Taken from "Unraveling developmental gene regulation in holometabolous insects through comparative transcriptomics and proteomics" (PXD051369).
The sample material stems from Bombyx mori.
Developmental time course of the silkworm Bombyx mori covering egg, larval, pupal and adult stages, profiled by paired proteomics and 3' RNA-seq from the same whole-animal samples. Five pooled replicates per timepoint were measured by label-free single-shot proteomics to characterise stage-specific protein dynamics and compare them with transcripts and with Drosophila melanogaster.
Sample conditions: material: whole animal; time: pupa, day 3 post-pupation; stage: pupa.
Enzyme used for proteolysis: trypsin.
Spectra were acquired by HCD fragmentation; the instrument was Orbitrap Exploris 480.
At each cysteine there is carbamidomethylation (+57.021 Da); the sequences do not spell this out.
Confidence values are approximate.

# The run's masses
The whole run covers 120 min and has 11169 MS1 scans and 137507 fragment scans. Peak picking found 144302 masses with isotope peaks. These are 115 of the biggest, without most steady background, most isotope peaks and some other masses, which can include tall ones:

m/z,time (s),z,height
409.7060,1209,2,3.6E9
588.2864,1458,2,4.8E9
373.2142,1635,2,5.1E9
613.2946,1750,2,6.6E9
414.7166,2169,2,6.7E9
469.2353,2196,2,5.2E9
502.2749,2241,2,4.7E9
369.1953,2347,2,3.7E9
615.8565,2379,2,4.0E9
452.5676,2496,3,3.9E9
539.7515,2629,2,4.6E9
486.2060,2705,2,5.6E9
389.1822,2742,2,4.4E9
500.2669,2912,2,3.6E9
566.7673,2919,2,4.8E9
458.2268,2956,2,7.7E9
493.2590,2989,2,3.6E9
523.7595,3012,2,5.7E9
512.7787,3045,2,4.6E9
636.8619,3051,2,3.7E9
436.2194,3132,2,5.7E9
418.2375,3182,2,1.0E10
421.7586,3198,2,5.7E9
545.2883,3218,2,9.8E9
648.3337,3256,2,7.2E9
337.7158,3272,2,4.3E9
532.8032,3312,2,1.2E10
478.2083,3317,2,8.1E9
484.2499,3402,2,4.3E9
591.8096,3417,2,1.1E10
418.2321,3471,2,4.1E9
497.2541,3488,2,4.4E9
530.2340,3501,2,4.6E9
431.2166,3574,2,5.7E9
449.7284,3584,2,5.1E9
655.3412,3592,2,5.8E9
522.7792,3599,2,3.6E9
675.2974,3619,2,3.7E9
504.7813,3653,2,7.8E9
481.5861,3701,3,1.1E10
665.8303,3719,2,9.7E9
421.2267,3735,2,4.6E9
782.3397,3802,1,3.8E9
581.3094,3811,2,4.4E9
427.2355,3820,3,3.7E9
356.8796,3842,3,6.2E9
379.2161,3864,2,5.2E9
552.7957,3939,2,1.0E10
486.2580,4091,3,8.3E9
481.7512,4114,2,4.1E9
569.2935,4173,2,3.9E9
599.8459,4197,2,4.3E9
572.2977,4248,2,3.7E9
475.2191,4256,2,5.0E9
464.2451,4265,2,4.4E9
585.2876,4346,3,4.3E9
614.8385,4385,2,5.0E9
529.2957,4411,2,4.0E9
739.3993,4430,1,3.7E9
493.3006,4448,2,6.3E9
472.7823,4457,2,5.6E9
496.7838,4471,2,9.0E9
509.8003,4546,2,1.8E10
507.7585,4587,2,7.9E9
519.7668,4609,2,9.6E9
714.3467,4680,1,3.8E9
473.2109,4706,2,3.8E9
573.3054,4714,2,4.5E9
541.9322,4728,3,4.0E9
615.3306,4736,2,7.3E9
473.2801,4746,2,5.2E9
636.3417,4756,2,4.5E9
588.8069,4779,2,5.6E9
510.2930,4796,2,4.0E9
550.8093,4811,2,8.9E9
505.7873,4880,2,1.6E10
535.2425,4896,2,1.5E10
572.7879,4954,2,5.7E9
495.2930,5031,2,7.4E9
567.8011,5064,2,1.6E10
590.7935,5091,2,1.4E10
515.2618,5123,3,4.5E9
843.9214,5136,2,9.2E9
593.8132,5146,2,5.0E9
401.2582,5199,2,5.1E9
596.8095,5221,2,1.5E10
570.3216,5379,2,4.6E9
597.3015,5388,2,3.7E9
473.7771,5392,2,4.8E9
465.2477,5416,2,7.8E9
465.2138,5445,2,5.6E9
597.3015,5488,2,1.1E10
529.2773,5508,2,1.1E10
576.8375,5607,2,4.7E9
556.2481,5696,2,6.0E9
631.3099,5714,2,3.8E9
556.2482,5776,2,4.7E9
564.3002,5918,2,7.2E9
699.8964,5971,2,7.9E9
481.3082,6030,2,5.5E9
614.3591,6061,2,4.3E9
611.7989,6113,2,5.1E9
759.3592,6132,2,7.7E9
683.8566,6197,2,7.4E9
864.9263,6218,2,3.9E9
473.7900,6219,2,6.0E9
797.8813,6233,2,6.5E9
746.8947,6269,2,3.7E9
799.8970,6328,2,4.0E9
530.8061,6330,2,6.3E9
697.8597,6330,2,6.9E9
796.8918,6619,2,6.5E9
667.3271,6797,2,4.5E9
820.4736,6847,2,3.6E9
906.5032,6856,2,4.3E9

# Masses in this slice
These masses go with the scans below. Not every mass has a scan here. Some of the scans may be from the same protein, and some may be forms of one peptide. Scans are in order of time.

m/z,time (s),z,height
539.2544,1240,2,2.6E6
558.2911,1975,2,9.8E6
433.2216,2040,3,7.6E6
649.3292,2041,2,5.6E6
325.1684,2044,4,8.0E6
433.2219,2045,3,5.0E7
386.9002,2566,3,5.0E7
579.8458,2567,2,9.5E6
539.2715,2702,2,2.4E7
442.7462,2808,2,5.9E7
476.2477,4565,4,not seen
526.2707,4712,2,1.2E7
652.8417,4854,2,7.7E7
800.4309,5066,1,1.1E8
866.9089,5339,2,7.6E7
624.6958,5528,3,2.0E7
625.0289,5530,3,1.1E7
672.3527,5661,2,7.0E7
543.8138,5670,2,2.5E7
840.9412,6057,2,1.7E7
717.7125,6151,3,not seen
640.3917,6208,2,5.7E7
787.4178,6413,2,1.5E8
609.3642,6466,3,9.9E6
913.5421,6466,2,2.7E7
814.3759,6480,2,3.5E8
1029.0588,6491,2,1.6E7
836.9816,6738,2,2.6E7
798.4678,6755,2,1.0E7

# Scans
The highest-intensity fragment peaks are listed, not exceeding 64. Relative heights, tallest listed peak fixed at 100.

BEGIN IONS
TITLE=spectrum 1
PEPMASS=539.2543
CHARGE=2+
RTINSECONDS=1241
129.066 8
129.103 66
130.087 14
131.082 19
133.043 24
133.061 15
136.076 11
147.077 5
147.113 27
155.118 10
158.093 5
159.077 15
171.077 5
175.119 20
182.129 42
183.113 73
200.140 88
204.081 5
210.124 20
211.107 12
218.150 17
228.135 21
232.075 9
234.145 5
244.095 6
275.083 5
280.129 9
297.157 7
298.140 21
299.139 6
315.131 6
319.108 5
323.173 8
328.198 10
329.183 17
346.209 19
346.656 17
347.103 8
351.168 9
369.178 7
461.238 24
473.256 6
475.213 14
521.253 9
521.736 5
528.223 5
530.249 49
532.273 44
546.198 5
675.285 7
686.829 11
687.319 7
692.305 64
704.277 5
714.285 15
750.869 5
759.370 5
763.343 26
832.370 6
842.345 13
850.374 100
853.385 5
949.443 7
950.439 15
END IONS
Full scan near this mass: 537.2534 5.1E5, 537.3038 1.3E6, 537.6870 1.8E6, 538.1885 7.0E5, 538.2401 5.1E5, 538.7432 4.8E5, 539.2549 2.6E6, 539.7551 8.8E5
Ranked matches:
- QVSACADQAK, probability 99%
Identified fragments: 129.103 is y1-18, 130.087 is y1-17, 131.082 is internal-SA-28, 133.043 is immonium C(cam), 147.113 is y1, 159.077 is internal-SA, 200.140 is a2, 204.081 is internal-AC-28, 210.124 is b2-18, 211.107 is b2-17, 218.150 is y2, 228.135 is b2, 232.075 is internal-AC, 244.095 is internal-DQ, 297.157 is b3-18, 298.140 is b3-17, 315.131 is internal-ADQ, 319.108 is internal-SAC, 328.198 is y3-18, 329.183 is y3-17, 346.209 is y3, 346.656 is y6^2, 347.103 is internal-CAD, 369.178 is b4-17, 461.238 is y4, 528.223 is b5-18, 530.249 is precursor-18^2, 532.273 is y5, 675.285 is y6-17, 692.305 is y6, 714.285 is b7-18, 763.343 is y7, 832.370 is y8-18, 842.345 is b8-18, 850.374 is y8, 949.443 is y9

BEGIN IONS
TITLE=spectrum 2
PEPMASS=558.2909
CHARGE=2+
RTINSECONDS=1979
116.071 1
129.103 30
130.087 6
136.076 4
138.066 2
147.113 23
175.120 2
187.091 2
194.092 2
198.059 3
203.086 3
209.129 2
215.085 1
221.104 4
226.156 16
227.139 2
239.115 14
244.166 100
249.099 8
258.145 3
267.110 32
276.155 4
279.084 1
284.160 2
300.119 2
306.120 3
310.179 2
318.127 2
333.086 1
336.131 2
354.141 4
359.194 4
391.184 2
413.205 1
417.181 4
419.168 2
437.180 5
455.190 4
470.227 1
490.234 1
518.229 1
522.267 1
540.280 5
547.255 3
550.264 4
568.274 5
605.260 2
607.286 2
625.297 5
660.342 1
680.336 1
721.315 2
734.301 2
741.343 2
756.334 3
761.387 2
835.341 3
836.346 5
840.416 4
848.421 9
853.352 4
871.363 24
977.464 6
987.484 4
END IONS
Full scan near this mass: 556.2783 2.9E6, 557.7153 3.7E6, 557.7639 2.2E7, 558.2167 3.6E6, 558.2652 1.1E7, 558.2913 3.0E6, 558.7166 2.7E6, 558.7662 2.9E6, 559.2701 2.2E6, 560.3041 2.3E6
Ranked matches:
- KFVSDSAAYK, probability 90%
Identified fragments: 129.103 is y1-18, 130.087 is y1-17, 136.076 is immonium Y, 147.113 is y1, 310.179 is y2, 522.267 is y5-17, 741.343 is y7, 840.416 is y8, 987.484 is y9
Looks chimeric with: HESTLGMDPK, charge 2, m/z 557.76; its peaks: 244.166 is y2, 267.110 is b2, 354.141 is b3, 359.194 is y3, 455.190 is b4, 490.234 is y4, 547.255 is y5, 568.274 is b5, 625.297 is b6, 660.342 is y6, 756.334 is b7, 761.387 is y7, 848.421 is y8, 871.363 is b8, 977.464 is y9

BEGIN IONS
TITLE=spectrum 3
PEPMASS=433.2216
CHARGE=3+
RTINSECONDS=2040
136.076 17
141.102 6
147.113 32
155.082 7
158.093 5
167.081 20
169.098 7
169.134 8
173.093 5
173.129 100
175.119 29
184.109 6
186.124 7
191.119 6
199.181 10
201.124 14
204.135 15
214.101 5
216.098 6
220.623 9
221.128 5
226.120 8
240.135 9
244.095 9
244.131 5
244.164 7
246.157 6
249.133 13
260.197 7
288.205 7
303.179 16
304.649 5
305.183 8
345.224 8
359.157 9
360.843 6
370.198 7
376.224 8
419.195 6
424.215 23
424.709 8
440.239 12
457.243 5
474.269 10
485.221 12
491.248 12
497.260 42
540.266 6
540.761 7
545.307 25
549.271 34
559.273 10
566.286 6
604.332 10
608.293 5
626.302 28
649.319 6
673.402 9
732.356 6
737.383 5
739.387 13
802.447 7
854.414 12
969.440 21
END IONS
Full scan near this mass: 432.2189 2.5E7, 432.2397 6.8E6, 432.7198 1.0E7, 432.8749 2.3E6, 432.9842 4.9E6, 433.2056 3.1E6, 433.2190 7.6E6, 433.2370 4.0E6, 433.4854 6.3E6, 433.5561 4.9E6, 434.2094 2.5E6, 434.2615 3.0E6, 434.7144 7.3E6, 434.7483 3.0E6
Ranked matches:
- SIKDDLEGHQR, probability 99%
Identified fragments: 158.093 is y1-17, 173.129 is a2, 175.119 is y1, 201.124 is b2, 220.623 is y3^2, 244.131 is internal-KD, 249.133 is y4^2, 303.179 is y2, 304.649 is y5-18^2, 359.157 is internal-KDD, 370.198 is y6^2, 419.195 is y7-17^2, 440.239 is y3, 485.221 is y8^2, 497.260 is y4, 540.266 is y9-18^2, 540.761 is y9-17^2, 549.271 is y9^2, 559.273 is b5, 608.293 is y5-18, 626.302 is y5, 739.387 is y6, 854.414 is y7, 969.440 is y8
Looks chimeric with: ILKNEAEEEKAEVAR, charge 4, m/z 432.98; its peaks: 246.157 is y2, 345.224 is y3, 474.269 is y4, 545.307 is y5, 673.402 is y6, 802.447 is y7

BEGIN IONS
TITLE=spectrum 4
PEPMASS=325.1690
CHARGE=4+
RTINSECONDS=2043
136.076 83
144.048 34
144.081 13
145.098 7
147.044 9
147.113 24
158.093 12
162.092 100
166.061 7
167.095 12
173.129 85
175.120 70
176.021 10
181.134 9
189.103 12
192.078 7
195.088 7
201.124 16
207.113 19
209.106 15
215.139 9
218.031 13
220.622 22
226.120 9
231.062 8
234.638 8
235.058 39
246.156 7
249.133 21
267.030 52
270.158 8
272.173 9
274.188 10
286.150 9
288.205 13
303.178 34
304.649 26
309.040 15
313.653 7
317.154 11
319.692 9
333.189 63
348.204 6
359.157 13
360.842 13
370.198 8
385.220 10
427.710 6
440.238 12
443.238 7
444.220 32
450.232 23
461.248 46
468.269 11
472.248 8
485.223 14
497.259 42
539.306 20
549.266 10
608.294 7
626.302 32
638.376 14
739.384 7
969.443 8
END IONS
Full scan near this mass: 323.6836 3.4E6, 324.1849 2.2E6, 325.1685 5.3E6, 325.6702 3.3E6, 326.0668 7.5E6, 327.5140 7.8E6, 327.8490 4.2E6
Same neutral mass as scan 3, in a different charge state and at about the same time. Recurring here: that scan's y4, y4^2, y5, y6, y6^2, y8, y8^2 and y9^2.
Ranked matches:
- SIKDDLEGHQR, probability 99%
Identified fragments: 158.093 is y1-17, 173.129 is a2, 175.120 is y1, 201.124 is b2, 220.622 is y3^2, 249.133 is y4^2, 286.150 is y2-17, 303.178 is y2, 304.649 is y5-18^2, 313.653 is y5^2, 359.157 is internal-KDD, 370.198 is y6^2, 427.710 is y7^2, 440.238 is y3, 485.223 is y8^2, 497.259 is y4, 549.266 is y9^2, 608.294 is y5-18, 626.302 is y5, 739.384 is y6, 969.443 is y8

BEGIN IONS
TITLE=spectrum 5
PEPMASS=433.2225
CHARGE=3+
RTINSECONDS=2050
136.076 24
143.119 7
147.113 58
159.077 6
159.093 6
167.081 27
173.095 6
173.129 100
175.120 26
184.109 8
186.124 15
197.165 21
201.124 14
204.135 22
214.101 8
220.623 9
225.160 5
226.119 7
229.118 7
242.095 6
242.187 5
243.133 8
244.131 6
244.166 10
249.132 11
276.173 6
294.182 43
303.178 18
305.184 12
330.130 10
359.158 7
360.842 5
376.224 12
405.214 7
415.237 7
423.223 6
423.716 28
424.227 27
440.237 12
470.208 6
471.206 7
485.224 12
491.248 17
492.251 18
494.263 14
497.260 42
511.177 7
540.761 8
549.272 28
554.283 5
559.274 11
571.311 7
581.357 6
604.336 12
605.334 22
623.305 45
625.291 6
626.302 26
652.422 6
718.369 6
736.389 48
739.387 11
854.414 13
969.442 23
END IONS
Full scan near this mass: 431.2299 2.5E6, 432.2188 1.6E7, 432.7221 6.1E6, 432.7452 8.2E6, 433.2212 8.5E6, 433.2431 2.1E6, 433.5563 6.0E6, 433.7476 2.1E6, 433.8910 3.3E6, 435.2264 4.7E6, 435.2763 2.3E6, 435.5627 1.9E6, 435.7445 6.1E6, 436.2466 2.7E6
Same neutral mass as scan 4, at another charge and at about the same time. Recurring here: scan 4's y3^2, y4, y4^2, y5, y6, y8, y8^2 and y9^2.
Ranked matches:
- SIKDDLEGHQR, probability 99%
Identified fragments: 173.129 is a2, 175.120 is y1, 201.124 is b2, 220.623 is y3^2, 249.132 is y4^2, 303.178 is y2, 359.158 is internal-KDD, 440.237 is y3, 485.224 is y8^2, 497.260 is y4, 540.761 is y9-17^2, 549.272 is y9^2, 559.274 is b5, 626.302 is y5, 739.387 is y6, 854.414 is y7, 969.442 is y8
Looks chimeric with: KIEAEFK, charge 2, m/z 432.75; its peaks: 147.113 is y1, 242.187 is b2, 294.182 is y2, 423.223 is y3, 494.263 is y4, 571.311 is b5, 623.305 is y5, 736.389 is y6

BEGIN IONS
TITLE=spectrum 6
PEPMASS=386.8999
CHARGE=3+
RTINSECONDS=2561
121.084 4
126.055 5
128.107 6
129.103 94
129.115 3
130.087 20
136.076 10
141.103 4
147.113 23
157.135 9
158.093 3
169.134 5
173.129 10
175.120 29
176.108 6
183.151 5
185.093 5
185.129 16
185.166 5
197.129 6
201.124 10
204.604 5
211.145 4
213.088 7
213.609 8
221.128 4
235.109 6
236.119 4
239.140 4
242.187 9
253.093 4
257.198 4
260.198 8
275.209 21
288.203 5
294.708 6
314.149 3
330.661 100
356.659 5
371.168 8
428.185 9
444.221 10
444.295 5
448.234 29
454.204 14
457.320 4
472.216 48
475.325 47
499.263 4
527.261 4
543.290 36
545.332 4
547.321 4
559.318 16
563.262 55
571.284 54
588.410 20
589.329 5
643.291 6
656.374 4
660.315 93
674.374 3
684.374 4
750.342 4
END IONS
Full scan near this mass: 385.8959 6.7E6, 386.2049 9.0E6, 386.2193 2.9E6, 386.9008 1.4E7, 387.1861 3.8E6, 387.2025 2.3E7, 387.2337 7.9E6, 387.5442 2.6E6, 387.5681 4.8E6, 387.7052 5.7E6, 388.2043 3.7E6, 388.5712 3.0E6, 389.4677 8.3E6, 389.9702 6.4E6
Ranked matches:
- NQINTLKSIK, probability 90%
Identified fragments: 129.103 is y1-18, 130.087 is y1-17, 147.113 is y1, 242.187 is y2-18, 260.198 is y2, 294.708 is y5^2, 475.325 is y4, 543.290 is a5, 571.284 is b5, 588.410 is y5, 656.374 is a6, 684.374 is b6

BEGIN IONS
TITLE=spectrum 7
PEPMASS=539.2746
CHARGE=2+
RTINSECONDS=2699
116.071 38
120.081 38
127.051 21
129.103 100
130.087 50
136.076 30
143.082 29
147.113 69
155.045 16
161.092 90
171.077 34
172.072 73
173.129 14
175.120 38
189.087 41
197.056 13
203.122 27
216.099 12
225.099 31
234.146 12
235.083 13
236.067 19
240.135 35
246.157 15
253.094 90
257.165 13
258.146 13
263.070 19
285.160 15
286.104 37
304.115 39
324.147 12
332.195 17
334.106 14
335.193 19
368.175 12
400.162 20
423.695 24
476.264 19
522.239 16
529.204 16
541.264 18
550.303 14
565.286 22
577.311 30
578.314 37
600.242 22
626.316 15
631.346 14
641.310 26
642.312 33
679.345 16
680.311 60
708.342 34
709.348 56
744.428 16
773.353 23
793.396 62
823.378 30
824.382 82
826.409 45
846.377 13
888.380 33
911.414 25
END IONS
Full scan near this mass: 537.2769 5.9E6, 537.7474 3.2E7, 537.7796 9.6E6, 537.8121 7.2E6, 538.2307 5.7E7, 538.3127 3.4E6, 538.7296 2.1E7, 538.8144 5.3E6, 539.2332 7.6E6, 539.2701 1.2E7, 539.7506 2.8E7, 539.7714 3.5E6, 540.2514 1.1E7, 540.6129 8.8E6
Ranked matches:
- GNILDTETSK, probability 99%
Identified fragments: 129.103 is y1-18, 130.087 is y1-17, 147.113 is y1, 155.045 is b2-17, 172.072 is b2, 234.146 is y2, 257.165 is a3, 335.193 is y3, 565.286 is y5, 680.311 is y6, 793.396 is y7
Looks chimeric with: DHFEAFGQK, charge 2, m/z 539.75; its peaks: 253.094 is b2, 332.195 is y3, 400.162 is b3, 529.204 is b4, 550.303 is y5, 600.242 is b5, 679.345 is y6, 826.409 is y7

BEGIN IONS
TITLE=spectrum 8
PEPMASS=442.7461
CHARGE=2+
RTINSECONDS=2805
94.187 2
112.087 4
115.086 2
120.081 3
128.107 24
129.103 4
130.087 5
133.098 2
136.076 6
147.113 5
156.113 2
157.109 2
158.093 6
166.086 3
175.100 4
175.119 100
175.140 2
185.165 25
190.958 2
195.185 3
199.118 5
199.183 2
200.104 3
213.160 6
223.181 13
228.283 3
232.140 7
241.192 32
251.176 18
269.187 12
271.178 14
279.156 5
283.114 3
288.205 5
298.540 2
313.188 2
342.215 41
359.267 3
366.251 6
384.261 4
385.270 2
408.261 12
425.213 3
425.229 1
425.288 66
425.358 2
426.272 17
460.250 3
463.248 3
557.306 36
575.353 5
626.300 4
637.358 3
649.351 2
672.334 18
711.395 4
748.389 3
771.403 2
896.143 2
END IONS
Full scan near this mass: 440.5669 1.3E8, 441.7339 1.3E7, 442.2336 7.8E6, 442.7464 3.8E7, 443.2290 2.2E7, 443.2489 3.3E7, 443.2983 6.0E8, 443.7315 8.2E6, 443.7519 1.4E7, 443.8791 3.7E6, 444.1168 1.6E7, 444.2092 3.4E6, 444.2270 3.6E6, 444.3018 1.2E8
Ranked matches:
- LVDPVEGR, probability 99%
Identified fragments: 112.087 is immonium R-17, 157.109 is y1-18, 158.093 is y1-17, 175.119 is y1, 185.165 is a2, 213.160 is b2, 232.140 is y2, 279.156 is y5^2, 460.250 is y4, 557.306 is y5, 672.334 is y6, 771.403 is y7

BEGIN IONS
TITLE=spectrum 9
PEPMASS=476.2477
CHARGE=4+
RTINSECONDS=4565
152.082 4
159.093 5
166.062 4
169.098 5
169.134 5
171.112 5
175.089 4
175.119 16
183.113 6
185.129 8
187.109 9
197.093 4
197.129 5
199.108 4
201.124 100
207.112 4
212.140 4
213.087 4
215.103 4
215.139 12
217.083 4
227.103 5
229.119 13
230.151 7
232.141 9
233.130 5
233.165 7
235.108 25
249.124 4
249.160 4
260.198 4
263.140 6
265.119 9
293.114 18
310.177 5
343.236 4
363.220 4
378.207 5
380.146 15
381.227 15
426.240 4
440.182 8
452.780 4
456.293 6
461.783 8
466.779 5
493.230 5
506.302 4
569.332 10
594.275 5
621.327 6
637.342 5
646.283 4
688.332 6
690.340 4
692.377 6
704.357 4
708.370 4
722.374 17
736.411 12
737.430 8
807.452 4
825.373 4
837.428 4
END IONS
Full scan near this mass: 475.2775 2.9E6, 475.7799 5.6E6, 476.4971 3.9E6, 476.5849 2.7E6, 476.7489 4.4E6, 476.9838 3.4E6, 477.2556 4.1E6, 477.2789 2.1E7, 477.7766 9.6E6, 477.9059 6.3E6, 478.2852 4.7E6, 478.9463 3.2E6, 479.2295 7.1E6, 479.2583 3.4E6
Ranked matches: none found

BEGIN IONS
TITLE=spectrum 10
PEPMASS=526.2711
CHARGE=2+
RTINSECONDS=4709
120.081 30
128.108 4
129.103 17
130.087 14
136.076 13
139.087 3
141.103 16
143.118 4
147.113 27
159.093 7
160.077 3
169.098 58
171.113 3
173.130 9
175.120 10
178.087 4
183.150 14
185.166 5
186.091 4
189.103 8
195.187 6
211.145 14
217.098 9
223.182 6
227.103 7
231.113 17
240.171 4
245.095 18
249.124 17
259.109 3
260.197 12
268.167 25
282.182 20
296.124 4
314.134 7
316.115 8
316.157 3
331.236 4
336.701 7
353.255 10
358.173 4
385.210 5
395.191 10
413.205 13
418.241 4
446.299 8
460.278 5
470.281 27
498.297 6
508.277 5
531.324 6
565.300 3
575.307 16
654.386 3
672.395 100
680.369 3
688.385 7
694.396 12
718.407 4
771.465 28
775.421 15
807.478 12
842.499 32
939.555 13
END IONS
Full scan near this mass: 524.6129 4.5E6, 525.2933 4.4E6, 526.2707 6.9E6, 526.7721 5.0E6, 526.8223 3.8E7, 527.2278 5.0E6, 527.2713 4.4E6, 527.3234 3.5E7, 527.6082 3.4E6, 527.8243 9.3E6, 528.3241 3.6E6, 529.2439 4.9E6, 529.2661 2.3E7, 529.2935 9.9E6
Ranked matches:
- EFSLDEAIK, probability 99%
Identified fragments: 120.081 is immonium F, 129.103 is y1-18, 130.087 is y1-17, 147.113 is y1, 249.124 is a2, 259.109 is b2-18, 260.197 is y2, 331.236 is y3, 460.278 is y4, 575.307 is y5, 688.385 is y6, 775.421 is y7
Looks chimeric with: LPAVPESVLK, charge 2, m/z 526.82; its peaks: 211.145 is b2, 282.182 is b3, 446.299 is y4, 672.395 is y6, 771.465 is y7, 842.499 is y8, 939.555 is y9

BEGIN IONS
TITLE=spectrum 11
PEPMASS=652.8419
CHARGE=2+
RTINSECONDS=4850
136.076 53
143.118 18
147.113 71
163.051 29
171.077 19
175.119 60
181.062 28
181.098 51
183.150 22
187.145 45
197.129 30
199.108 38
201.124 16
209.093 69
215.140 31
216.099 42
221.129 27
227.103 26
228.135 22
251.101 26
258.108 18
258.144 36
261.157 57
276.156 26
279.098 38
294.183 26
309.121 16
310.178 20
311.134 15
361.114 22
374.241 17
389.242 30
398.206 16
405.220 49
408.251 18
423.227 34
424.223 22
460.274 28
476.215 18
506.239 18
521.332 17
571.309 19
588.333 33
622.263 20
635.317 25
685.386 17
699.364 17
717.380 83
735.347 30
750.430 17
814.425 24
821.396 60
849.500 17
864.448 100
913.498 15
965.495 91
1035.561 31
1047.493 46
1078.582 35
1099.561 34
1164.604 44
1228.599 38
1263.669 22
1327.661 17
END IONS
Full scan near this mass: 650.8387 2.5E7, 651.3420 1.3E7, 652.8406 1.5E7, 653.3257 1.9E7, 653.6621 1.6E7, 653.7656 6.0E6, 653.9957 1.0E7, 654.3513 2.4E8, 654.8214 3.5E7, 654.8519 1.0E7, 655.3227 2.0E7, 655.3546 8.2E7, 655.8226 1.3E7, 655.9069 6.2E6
Ranked matches:
- EPLTFEQALEK, probability 99%
Identified fragments: 147.113 is y1, 199.108 is a2, 209.093 is b2-18, 227.103 is b2, 258.144 is y2-18, 276.156 is y2, 389.242 is y3, 423.227 is b4-18, 460.274 is y4, 476.215 is internal-FEQA, 571.309 is y5-17, 588.333 is y5, 699.364 is y6-18, 717.380 is y6, 864.448 is y7, 965.495 is y8, 1078.582 is y9
Looks chimeric with: SQGGTSLVEGEVELM(ox)LHR, charge 3, m/z 653.33; its peaks: 175.119 is y1, 216.099 is b2, 685.386 is y5, 814.425 is y6, 913.498 is y7, 1099.561 is y9, 1228.599 is y10, 1327.661 is y11

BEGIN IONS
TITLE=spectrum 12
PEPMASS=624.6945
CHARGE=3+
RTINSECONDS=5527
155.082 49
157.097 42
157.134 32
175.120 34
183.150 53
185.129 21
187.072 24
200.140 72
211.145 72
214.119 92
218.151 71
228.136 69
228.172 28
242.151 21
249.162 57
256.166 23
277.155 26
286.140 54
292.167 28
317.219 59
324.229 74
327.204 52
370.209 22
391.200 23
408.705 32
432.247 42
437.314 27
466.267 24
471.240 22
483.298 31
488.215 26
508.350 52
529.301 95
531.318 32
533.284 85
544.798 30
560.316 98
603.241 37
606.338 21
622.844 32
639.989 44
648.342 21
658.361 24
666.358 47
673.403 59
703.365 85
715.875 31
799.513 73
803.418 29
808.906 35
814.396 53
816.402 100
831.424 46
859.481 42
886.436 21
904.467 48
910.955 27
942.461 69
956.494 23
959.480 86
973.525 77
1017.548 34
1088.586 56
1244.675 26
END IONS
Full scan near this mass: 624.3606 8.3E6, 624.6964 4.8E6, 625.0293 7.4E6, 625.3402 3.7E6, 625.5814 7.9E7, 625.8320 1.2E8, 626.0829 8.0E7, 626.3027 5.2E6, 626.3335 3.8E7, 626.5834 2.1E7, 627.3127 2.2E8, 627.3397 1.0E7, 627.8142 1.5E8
Ranked matches:
- YKPLLLAIQQGDVDVAK as its M+1 isotope, probability 99%
Identified fragments: 200.140 is y2-18, 218.151 is y2, 286.140 is internal-DVA, 292.167 is b2, 317.219 is y3, 324.229 is internal-PLL, 370.209 is internal-IQQ, 432.247 is y4, 437.314 is internal-PLLL, 471.240 is y9-18^2, 508.350 is internal-PLLLA, 531.318 is y5, 703.365 is y7, 799.513 is b7, 814.396 is y8-17, 831.424 is y8, 942.461 is y9-17, 959.480 is y9

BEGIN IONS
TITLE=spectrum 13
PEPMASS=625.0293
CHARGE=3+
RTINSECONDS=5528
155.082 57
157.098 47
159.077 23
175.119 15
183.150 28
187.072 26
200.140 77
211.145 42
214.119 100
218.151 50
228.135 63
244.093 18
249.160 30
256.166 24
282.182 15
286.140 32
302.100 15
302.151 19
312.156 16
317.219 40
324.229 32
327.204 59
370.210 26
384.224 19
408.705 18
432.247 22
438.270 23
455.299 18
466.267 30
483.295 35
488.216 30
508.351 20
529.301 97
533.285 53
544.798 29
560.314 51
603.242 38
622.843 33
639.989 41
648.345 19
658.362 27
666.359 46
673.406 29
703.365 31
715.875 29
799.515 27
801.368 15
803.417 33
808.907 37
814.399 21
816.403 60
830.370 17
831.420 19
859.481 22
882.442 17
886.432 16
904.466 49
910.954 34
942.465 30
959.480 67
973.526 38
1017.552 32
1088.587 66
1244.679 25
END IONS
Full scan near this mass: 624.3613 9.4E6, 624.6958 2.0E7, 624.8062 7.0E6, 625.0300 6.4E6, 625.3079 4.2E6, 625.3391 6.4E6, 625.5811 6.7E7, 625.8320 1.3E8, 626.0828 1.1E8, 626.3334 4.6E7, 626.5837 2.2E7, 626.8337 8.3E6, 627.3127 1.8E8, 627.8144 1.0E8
Ranked matches:
- YKPLLLAIQQGDVDVAK as its M+2 isotope, probability 90%
Identified fragments: 200.140 is y2-18, 218.151 is y2, 317.219 is y3, 432.247 is y4, 703.365 is y7, 799.515 is b7, 814.399 is y8-17, 831.420 is y8, 942.465 is y9-17, 959.480 is y9

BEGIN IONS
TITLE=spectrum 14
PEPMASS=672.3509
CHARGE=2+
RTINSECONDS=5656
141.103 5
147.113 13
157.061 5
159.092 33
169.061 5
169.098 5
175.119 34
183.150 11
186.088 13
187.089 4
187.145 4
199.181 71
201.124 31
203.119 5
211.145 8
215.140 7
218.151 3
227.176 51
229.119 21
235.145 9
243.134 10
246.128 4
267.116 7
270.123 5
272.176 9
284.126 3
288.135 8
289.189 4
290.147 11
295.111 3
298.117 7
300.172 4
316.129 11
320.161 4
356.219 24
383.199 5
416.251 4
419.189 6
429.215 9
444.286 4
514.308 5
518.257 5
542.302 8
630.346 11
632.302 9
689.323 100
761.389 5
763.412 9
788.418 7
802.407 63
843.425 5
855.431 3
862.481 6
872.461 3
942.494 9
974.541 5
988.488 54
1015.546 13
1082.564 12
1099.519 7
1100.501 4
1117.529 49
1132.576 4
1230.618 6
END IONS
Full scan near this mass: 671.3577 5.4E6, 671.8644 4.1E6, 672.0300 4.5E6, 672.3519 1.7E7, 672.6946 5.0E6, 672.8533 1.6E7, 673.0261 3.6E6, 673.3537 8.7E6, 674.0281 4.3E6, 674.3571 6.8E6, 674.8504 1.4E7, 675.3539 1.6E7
Ranked matches:
- LLEWIGNVEDR, probability 99%
Identified fragments: 159.092 is immonium W, 175.119 is y1, 199.181 is a2, 201.124 is internal-VE-28, 215.140 is internal-LE-28, 227.176 is b2, 229.119 is internal-VE, 243.134 is internal-LE, 272.176 is internal-WI-28, 288.135 is internal-EW-28, 290.147 is y2, 298.117 is internal-EW-18, 300.172 is internal-WI, 316.129 is internal-EW, 356.219 is b3, 419.189 is y3, 429.215 is internal-LEW, 518.257 is y4, 542.302 is b4, 632.302 is y5, 689.323 is y6, 802.407 is y7, 988.488 is y8, 1099.519 is y9-18, 1100.501 is y9-17, 1117.529 is y9, 1230.618 is y10

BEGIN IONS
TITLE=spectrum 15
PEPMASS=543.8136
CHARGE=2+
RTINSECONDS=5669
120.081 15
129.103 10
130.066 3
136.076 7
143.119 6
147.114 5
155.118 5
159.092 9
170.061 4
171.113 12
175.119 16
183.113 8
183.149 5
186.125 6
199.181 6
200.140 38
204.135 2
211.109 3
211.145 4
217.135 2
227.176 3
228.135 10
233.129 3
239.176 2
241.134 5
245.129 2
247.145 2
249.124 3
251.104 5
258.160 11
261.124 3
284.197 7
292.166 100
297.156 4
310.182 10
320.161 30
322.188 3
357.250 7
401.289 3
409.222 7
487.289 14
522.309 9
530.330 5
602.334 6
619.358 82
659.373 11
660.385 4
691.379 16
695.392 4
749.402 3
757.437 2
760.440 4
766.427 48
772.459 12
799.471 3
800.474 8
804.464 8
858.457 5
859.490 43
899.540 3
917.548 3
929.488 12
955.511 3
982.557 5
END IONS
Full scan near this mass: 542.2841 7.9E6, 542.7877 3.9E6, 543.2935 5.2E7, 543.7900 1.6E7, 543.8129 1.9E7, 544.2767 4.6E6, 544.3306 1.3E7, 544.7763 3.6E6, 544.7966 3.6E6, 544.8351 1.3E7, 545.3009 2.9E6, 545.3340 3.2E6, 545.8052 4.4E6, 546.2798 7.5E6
Ranked matches:
- NLSLEEIIR, probability 99%
Identified fragments: 175.119 is y1, 200.140 is a2, 211.109 is b2-17, 228.135 is b2, 297.156 is b3-18, 401.289 is y3, 530.330 is y4, 659.373 is y5, 772.459 is y6, 859.490 is y7

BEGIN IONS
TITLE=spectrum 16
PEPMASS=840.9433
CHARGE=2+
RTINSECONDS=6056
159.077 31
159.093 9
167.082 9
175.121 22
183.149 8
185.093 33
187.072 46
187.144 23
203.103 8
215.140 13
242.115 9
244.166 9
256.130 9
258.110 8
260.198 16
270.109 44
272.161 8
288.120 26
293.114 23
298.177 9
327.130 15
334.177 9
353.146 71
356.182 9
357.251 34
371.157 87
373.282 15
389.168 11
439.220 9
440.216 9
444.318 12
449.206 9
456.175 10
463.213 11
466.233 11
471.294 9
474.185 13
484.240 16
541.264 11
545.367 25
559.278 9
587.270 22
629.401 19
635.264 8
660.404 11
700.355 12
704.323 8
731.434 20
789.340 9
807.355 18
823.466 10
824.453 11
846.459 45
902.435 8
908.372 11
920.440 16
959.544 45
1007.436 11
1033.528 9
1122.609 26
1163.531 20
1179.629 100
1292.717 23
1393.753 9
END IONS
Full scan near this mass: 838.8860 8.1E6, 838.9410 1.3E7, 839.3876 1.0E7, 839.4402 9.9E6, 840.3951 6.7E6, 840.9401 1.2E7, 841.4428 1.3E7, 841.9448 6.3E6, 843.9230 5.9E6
Ranked matches:
- DATTLGYIDADTALIK, probability 99%
Identified fragments: 159.077 is a2, 185.093 is internal-TT-18, 187.072 is b2, 187.144 is internal-TL-28, 203.103 is internal-TT, 215.140 is internal-TL, 260.198 is y2, 270.109 is b3-18, 272.161 is internal-TLG, 288.120 is b3, 334.177 is internal-LGY, 371.157 is b4-18, 373.282 is y3, 389.168 is b4, 444.318 is y4, 449.206 is internal-GYID, 484.240 is b5-18, 541.264 is b6-18, 545.367 is y5, 559.278 is b6, 704.323 is b7-18, 731.434 is y7, 846.459 is y8, 959.544 is y9, 1122.609 is y10, 1179.629 is y11, 1292.717 is y12, 1393.753 is y13

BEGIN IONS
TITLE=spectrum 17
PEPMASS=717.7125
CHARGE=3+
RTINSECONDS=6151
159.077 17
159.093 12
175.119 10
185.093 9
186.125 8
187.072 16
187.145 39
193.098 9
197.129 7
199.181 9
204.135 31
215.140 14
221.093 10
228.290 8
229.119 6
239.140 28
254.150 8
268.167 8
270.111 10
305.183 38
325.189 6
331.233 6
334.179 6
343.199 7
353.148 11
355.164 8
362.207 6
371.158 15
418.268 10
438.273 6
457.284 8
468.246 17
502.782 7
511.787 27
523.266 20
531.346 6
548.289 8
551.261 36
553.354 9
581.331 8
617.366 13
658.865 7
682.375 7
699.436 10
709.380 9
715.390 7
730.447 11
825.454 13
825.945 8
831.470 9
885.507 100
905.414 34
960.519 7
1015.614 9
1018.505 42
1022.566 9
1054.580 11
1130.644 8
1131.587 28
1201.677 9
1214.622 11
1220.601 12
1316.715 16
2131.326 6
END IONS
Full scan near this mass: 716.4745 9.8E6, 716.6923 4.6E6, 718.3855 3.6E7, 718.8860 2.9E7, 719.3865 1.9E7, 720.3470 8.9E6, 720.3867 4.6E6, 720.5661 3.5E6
Compared with scan 16, the neutral mass is about 470.24 Da heavier. Shared peaks include scan 16's b2. Shifted by that mass: that scan's y2 to 730.447 (y6 here), y5 to 1015.614 (y9 here), y7 to 1201.677 (y11 here), y8 to 1316.715 (y12 here).
Ranked matches:
- DATTLGYIDADTALIKDNLK, probability 90%
Identified fragments: 159.077 is a2, 187.072 is b2, 270.111 is b3-18, 371.158 is b4-18, 617.366 is y5, 658.865 is y12^2, 715.390 is y13^2, 730.447 is y6, 825.454 is y15^2, 1015.614 is y9, 1130.644 is y10, 1201.677 is y11, 1316.715 is y12

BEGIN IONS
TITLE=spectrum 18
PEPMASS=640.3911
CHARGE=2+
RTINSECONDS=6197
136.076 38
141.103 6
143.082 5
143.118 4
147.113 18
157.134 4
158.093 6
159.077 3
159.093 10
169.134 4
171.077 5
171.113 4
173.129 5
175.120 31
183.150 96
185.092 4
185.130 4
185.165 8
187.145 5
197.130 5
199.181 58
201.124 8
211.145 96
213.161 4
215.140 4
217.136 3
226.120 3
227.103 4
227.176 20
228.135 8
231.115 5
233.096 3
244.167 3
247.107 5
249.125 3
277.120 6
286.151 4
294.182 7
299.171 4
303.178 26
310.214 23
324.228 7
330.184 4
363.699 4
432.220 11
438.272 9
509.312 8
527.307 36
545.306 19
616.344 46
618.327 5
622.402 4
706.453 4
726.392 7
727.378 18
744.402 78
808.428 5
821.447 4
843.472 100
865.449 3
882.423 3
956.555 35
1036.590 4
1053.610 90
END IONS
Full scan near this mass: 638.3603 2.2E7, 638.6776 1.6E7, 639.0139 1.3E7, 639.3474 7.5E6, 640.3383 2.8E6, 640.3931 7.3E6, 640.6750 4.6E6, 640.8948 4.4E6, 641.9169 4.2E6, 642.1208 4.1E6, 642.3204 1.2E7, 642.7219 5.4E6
Ranked matches:
- ILPLVQAIEQR, probability 99%
Identified fragments: 157.134 is internal-AI-28, 158.093 is y1-17, 175.120 is y1, 183.150 is internal-LP-28, 185.130 is internal-AI, 185.165 is internal-LV-28, 199.181 is a2, 211.145 is internal-LP, 213.161 is internal-LV, 227.176 is b2, 228.135 is internal-VQ, 286.151 is y2-17, 299.171 is internal-VQA, 303.178 is y2, 310.214 is internal-PLV, 324.228 is b3, 363.699 is y6-18^2, 432.220 is y3, 438.272 is internal-PLVQ, 509.312 is internal-PLVQA, 527.307 is y9^2, 545.306 is y4, 616.344 is y5, 726.392 is y6-18, 727.378 is y6-17, 744.402 is y6, 843.472 is y7, 956.555 is y8, 1036.590 is y9-17, 1053.610 is y9

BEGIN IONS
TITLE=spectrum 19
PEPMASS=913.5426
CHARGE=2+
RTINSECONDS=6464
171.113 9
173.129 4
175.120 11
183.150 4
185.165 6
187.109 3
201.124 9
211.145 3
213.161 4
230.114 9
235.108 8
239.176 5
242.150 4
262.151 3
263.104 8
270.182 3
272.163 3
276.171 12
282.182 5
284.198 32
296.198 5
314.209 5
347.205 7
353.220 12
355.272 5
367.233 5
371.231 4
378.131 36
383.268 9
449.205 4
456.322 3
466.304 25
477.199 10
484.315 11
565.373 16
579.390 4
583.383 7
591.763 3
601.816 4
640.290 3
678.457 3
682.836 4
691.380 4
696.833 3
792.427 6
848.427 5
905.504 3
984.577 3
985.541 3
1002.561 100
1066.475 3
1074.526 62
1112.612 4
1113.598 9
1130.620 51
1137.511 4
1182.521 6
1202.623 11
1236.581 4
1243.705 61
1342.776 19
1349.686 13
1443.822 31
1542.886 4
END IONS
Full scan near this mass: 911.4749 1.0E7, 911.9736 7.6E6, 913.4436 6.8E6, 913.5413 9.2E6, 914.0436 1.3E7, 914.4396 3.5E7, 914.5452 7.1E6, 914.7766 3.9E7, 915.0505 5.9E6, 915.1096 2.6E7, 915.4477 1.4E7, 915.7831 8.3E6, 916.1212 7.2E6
Ranked matches:
- GLLVTVIQPITSQTISR, probability 99%
Identified fragments: 171.113 is b2, 173.129 is internal-VT-28, 175.120 is y1, 183.150 is internal-PI-28, 185.165 is internal-LV-28, 201.124 is internal-VT, 211.145 is internal-PI, 213.161 is internal-LV, 230.114 is internal-QT, 242.150 is internal-IQ, 262.151 is y2, 284.198 is b3, 296.198 is internal-LVT-18, 314.209 is internal-LVT, 355.272 is a4, 383.268 is b4, 456.322 is a5, 466.304 is b5-18, 484.315 is b5, 565.373 is b6-18, 583.383 is b6, 678.457 is b7-18, 691.380 is y6, 792.427 is y7, 905.504 is y8, 985.541 is y9-17, 1002.561 is y9, 1112.612 is y10-18, 1113.598 is y10-17, 1130.620 is y10, 1243.705 is y11, 1342.776 is y12, 1443.822 is y13, 1542.886 is y14

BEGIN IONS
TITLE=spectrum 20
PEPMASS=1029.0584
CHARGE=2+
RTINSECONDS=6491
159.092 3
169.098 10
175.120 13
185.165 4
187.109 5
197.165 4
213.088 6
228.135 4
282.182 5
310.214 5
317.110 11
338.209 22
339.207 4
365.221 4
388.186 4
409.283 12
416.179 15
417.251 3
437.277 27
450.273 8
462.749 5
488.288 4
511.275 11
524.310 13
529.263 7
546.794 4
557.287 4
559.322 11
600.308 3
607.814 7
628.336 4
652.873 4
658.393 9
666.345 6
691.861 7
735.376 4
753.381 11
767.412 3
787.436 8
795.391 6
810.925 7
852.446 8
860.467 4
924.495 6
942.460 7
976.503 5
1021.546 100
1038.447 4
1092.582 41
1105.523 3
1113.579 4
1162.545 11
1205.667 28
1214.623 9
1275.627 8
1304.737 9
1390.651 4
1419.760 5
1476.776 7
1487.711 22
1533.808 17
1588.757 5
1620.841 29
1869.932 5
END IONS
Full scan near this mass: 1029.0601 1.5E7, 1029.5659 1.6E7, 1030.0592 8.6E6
Ranked matches:
- (pyro)-QLLVSGGDVLAPHEVAALER, probability 99%
Identified fragments: 169.098 is internal-AP, 175.120 is y1, 187.109 is internal-VS, 282.182 is internal-LAP, 310.214 is a3, 317.110 is internal-SGGD, 338.209 is b3, 409.283 is a4, 417.251 is y3, 437.277 is b4, 488.288 is y4, 524.310 is b5, 546.794 is y10^2, 559.322 is y5, 652.873 is y12^2, 658.393 is y6, 691.861 is b14-17^2, 735.376 is b8-18, 753.381 is b8, 767.412 is y15^2, 787.436 is y7, 810.925 is y16^2, 852.446 is b9, 860.467 is y17^2, 924.495 is y8, 1021.546 is y9, 1092.582 is y10, 1205.667 is y11, 1304.737 is y12, 1419.760 is y13, 1476.776 is y14, 1533.808 is y15, 1620.841 is y16

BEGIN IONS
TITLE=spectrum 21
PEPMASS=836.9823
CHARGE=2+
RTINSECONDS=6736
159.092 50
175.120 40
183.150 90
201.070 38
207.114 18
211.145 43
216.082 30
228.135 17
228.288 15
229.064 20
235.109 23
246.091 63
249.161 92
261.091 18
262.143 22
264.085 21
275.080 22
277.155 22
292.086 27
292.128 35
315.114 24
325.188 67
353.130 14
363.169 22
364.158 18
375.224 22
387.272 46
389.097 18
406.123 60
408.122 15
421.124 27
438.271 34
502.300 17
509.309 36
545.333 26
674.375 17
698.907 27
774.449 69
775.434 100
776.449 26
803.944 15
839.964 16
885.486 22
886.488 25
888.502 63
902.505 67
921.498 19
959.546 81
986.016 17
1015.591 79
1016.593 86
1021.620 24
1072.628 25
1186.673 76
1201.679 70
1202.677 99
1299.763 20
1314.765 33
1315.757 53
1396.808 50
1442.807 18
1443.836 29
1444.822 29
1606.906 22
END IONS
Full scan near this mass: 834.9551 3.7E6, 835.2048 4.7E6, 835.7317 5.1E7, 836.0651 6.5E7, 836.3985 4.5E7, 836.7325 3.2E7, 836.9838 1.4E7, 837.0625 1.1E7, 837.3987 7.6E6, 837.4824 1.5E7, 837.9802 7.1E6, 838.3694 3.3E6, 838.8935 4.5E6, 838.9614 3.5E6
Ranked matches:
- YIPLNLAITEGIIDK, probability 99%
Identified fragments: 249.161 is a2, 262.143 is y2, 277.155 is b2, 325.188 is internal-PLN, 375.224 is y3, 438.271 is internal-IPLN, 509.309 is internal-PLNLA, 545.333 is y5, 674.375 is y6, 698.907 is y13^2, 775.434 is y7, 888.502 is y8, 959.546 is y9, 1072.628 is y10, 1186.673 is y11, 1299.763 is y12, 1396.808 is y13
Looks chimeric with: MNCMEYAYQLWLQGSKDIVR, charge 3, m/z 835.73; its peaks: 175.120 is y1, 246.091 is b2, 387.272 is y3, 406.123 is b3, 502.300 is y4, 774.449 is y7, 902.505 is y8, 1015.591 is y9, 1201.679 is y10, 1314.765 is y11

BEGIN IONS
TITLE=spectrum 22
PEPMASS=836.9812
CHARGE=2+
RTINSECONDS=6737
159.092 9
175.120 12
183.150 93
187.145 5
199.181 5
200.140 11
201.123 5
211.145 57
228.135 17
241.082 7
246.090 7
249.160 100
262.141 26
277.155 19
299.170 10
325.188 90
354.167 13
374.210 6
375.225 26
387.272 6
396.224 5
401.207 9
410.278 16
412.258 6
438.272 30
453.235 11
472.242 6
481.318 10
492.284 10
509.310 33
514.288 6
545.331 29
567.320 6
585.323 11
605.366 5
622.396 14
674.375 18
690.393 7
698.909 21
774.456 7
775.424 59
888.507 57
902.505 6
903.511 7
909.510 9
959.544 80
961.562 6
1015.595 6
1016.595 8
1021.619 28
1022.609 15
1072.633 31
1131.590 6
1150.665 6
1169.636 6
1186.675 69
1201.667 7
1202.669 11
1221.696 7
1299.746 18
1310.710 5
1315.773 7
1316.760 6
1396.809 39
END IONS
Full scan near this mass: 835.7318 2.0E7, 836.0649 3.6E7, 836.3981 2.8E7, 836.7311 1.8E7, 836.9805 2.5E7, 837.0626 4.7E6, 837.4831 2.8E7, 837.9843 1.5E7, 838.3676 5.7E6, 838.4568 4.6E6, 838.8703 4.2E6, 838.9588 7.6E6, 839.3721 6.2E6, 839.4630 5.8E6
The same precursor as scan 21 and at about the same time. The peaks in common include that scan's y7, y8, y9, y10, y11, y12, y13 and y13^2.
Ranked matches:
- YIPLNLAITEGIIDK, probability 99%
Identified fragments: 183.150 is internal-IP-28, 200.140 is internal-LN-28, 211.145 is internal-IP, 228.135 is internal-LN, 249.160 is a2, 262.141 is y2, 277.155 is b2, 299.170 is internal-NLA, 325.188 is internal-PLN, 374.210 is b3, 375.225 is y3, 401.207 is internal-ITEG, 412.258 is internal-LNLA, 438.272 is internal-IPLN, 509.310 is internal-PLNLA, 545.331 is y5, 585.323 is y11-17^2, 622.396 is internal-PLNLAI, 674.375 is y6, 690.393 is y13-17^2, 698.909 is y13^2, 775.424 is y7, 888.507 is y8, 959.544 is y9, 1072.633 is y10, 1169.636 is y11-17, 1186.675 is y11, 1299.746 is y12, 1396.809 is y13
Looks chimeric with: MNCMEYAYQLWLQGSKDIVR, charge 3, m/z 835.73; its peaks: 175.120 is y1, 246.090 is b2, 387.272 is y3, 902.505 is y8, 1015.595 is y9, 1201.667 is y10

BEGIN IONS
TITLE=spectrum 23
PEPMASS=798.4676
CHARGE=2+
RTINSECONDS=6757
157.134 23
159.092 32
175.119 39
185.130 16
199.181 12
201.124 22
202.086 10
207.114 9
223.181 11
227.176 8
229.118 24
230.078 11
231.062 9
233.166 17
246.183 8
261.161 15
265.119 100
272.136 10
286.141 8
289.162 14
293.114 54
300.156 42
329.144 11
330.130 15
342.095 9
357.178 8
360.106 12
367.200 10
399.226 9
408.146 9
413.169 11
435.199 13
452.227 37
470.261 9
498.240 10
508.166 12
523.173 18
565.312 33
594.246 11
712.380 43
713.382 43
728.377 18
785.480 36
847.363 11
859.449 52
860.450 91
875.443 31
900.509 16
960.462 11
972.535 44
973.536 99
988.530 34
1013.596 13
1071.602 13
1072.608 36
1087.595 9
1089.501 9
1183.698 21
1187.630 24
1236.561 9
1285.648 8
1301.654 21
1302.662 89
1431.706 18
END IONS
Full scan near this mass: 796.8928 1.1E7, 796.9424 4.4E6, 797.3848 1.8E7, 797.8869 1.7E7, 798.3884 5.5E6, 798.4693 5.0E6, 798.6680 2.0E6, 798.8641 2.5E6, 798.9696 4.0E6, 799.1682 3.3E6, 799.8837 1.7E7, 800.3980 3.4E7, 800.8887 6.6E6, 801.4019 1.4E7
Ranked matches:
- AIDIGLLN(deam)PELTVVK, probability 90%
Identified fragments: 157.134 is a2, 185.130 is b2, 246.183 is y2, 300.156 is b3, 470.261 is b5, 785.480 is y7, 900.509 is y8, 1013.596 is y9, 1183.698 is y11

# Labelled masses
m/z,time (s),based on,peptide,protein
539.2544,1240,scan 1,QVSACADQAK,Microtubule-actin cross-linking factor 1 (A0A8R2M5C6)
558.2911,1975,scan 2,KFVSDSAAYK,Microtubule-actin cross-linking factor 1 (A0A8R2M5C6)
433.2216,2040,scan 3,SIKDDLEGHQR,Microtubule-actin cross-linking factor 1 (A0A8R2M5C6)
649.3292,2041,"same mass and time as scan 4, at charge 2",SIKDDLEGHQR,Microtubule-actin cross-linking factor 1 (A0A8R2M5C6)
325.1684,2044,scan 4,SIKDDLEGHQR,Microtubule-actin cross-linking factor 1 (A0A8R2M5C6)
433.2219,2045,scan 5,SIKDDLEGHQR,Microtubule-actin cross-linking factor 1 (A0A8R2M5C6)
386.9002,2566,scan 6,NQINTLKSIK,Microtubule-actin cross-linking factor 1 (A0A8R2M5C6)
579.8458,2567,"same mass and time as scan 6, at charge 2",NQINTLKSIK,Microtubule-actin cross-linking factor 1 (A0A8R2M5C6)
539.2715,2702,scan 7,GNILDTETSK,Microtubule-actin cross-linking factor 1 (A0A8R2M5C6)
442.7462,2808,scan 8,LVDPVEGR,Microtubule-actin cross-linking factor 1 (A0A8R2M5C6)
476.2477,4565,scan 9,not assigned,-
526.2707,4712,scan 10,EFSLDEAIK,Microtubule-actin cross-linking factor 1 (A0A8R2M5C6)
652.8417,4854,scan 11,EPLTFEQALEK,Microtubule-actin cross-linking factor 1 (A0A8R2M5C6)
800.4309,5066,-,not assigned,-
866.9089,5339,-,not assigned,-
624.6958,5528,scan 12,YKPLLLAIQQGDVDVAK as its M+1 isotope,Microtubule-actin cross-linking factor 1 (A0A8R2M5C6)
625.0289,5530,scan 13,YKPLLLAIQQGDVDVAK as its M+2 isotope,Microtubule-actin cross-linking factor 1 (A0A8R2M5C6)
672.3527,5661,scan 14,LLEWIGNVEDR,Microtubule-actin cross-linking factor 1 (A0A8R2M5C6)
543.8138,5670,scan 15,NLSLEEIIR,Microtubule-actin cross-linking factor 1 (A0A8R2M5C6)
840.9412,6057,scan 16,DATTLGYIDADTALIK,Microtubule-actin cross-linking factor 1 (A0A8R2M5C6)
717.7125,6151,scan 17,DATTLGYIDADTALIKDNLK,Microtubule-actin cross-linking factor 1 (A0A8R2M5C6)
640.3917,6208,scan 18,ILPLVQAIEQR,Microtubule-actin cross-linking factor 1 (A0A8R2M5C6)
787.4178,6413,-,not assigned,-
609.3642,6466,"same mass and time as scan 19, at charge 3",GLLVTVIQPITSQTISR,Microtubule-actin cross-linking factor 1 (A0A8R2M5C6)
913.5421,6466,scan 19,GLLVTVIQPITSQTISR,Microtubule-actin cross-linking factor 1 (A0A8R2M5C6)
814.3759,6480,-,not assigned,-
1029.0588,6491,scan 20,(pyro)-QLLVSGGDVLAPHEVAALER,Microtubule-actin cross-linking factor 1 (A0A8R2M5C6)
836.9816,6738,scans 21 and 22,YIPLNLAITEGIIDK,Microtubule-actin cross-linking factor 1 (A0A8R2M5C6)
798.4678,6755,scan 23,AIDIGLLN(deam)PELTVVK,Microtubule-actin cross-linking factor 1 (A0A8R2M5C6)

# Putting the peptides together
- Scans 1, 2, 3, 4, 5, 6, 7, 8, 10, 11, 12, 13, 14, 15, 16, 17, 18, 19, 20, 21, 22 and 23: 18 peptides of Microtubule-actin cross-linking factor 1 (A0A8R2M5C6). These scans cover residues 5071-5079, 5104-5118, 5125-5141, 5162-5188, 5194-5202, 5221-5235, 5264-5274, 5297-5316, 5336-5345, 5424-5442, 5487-5497 and 5513-5560 of its 9504 residues.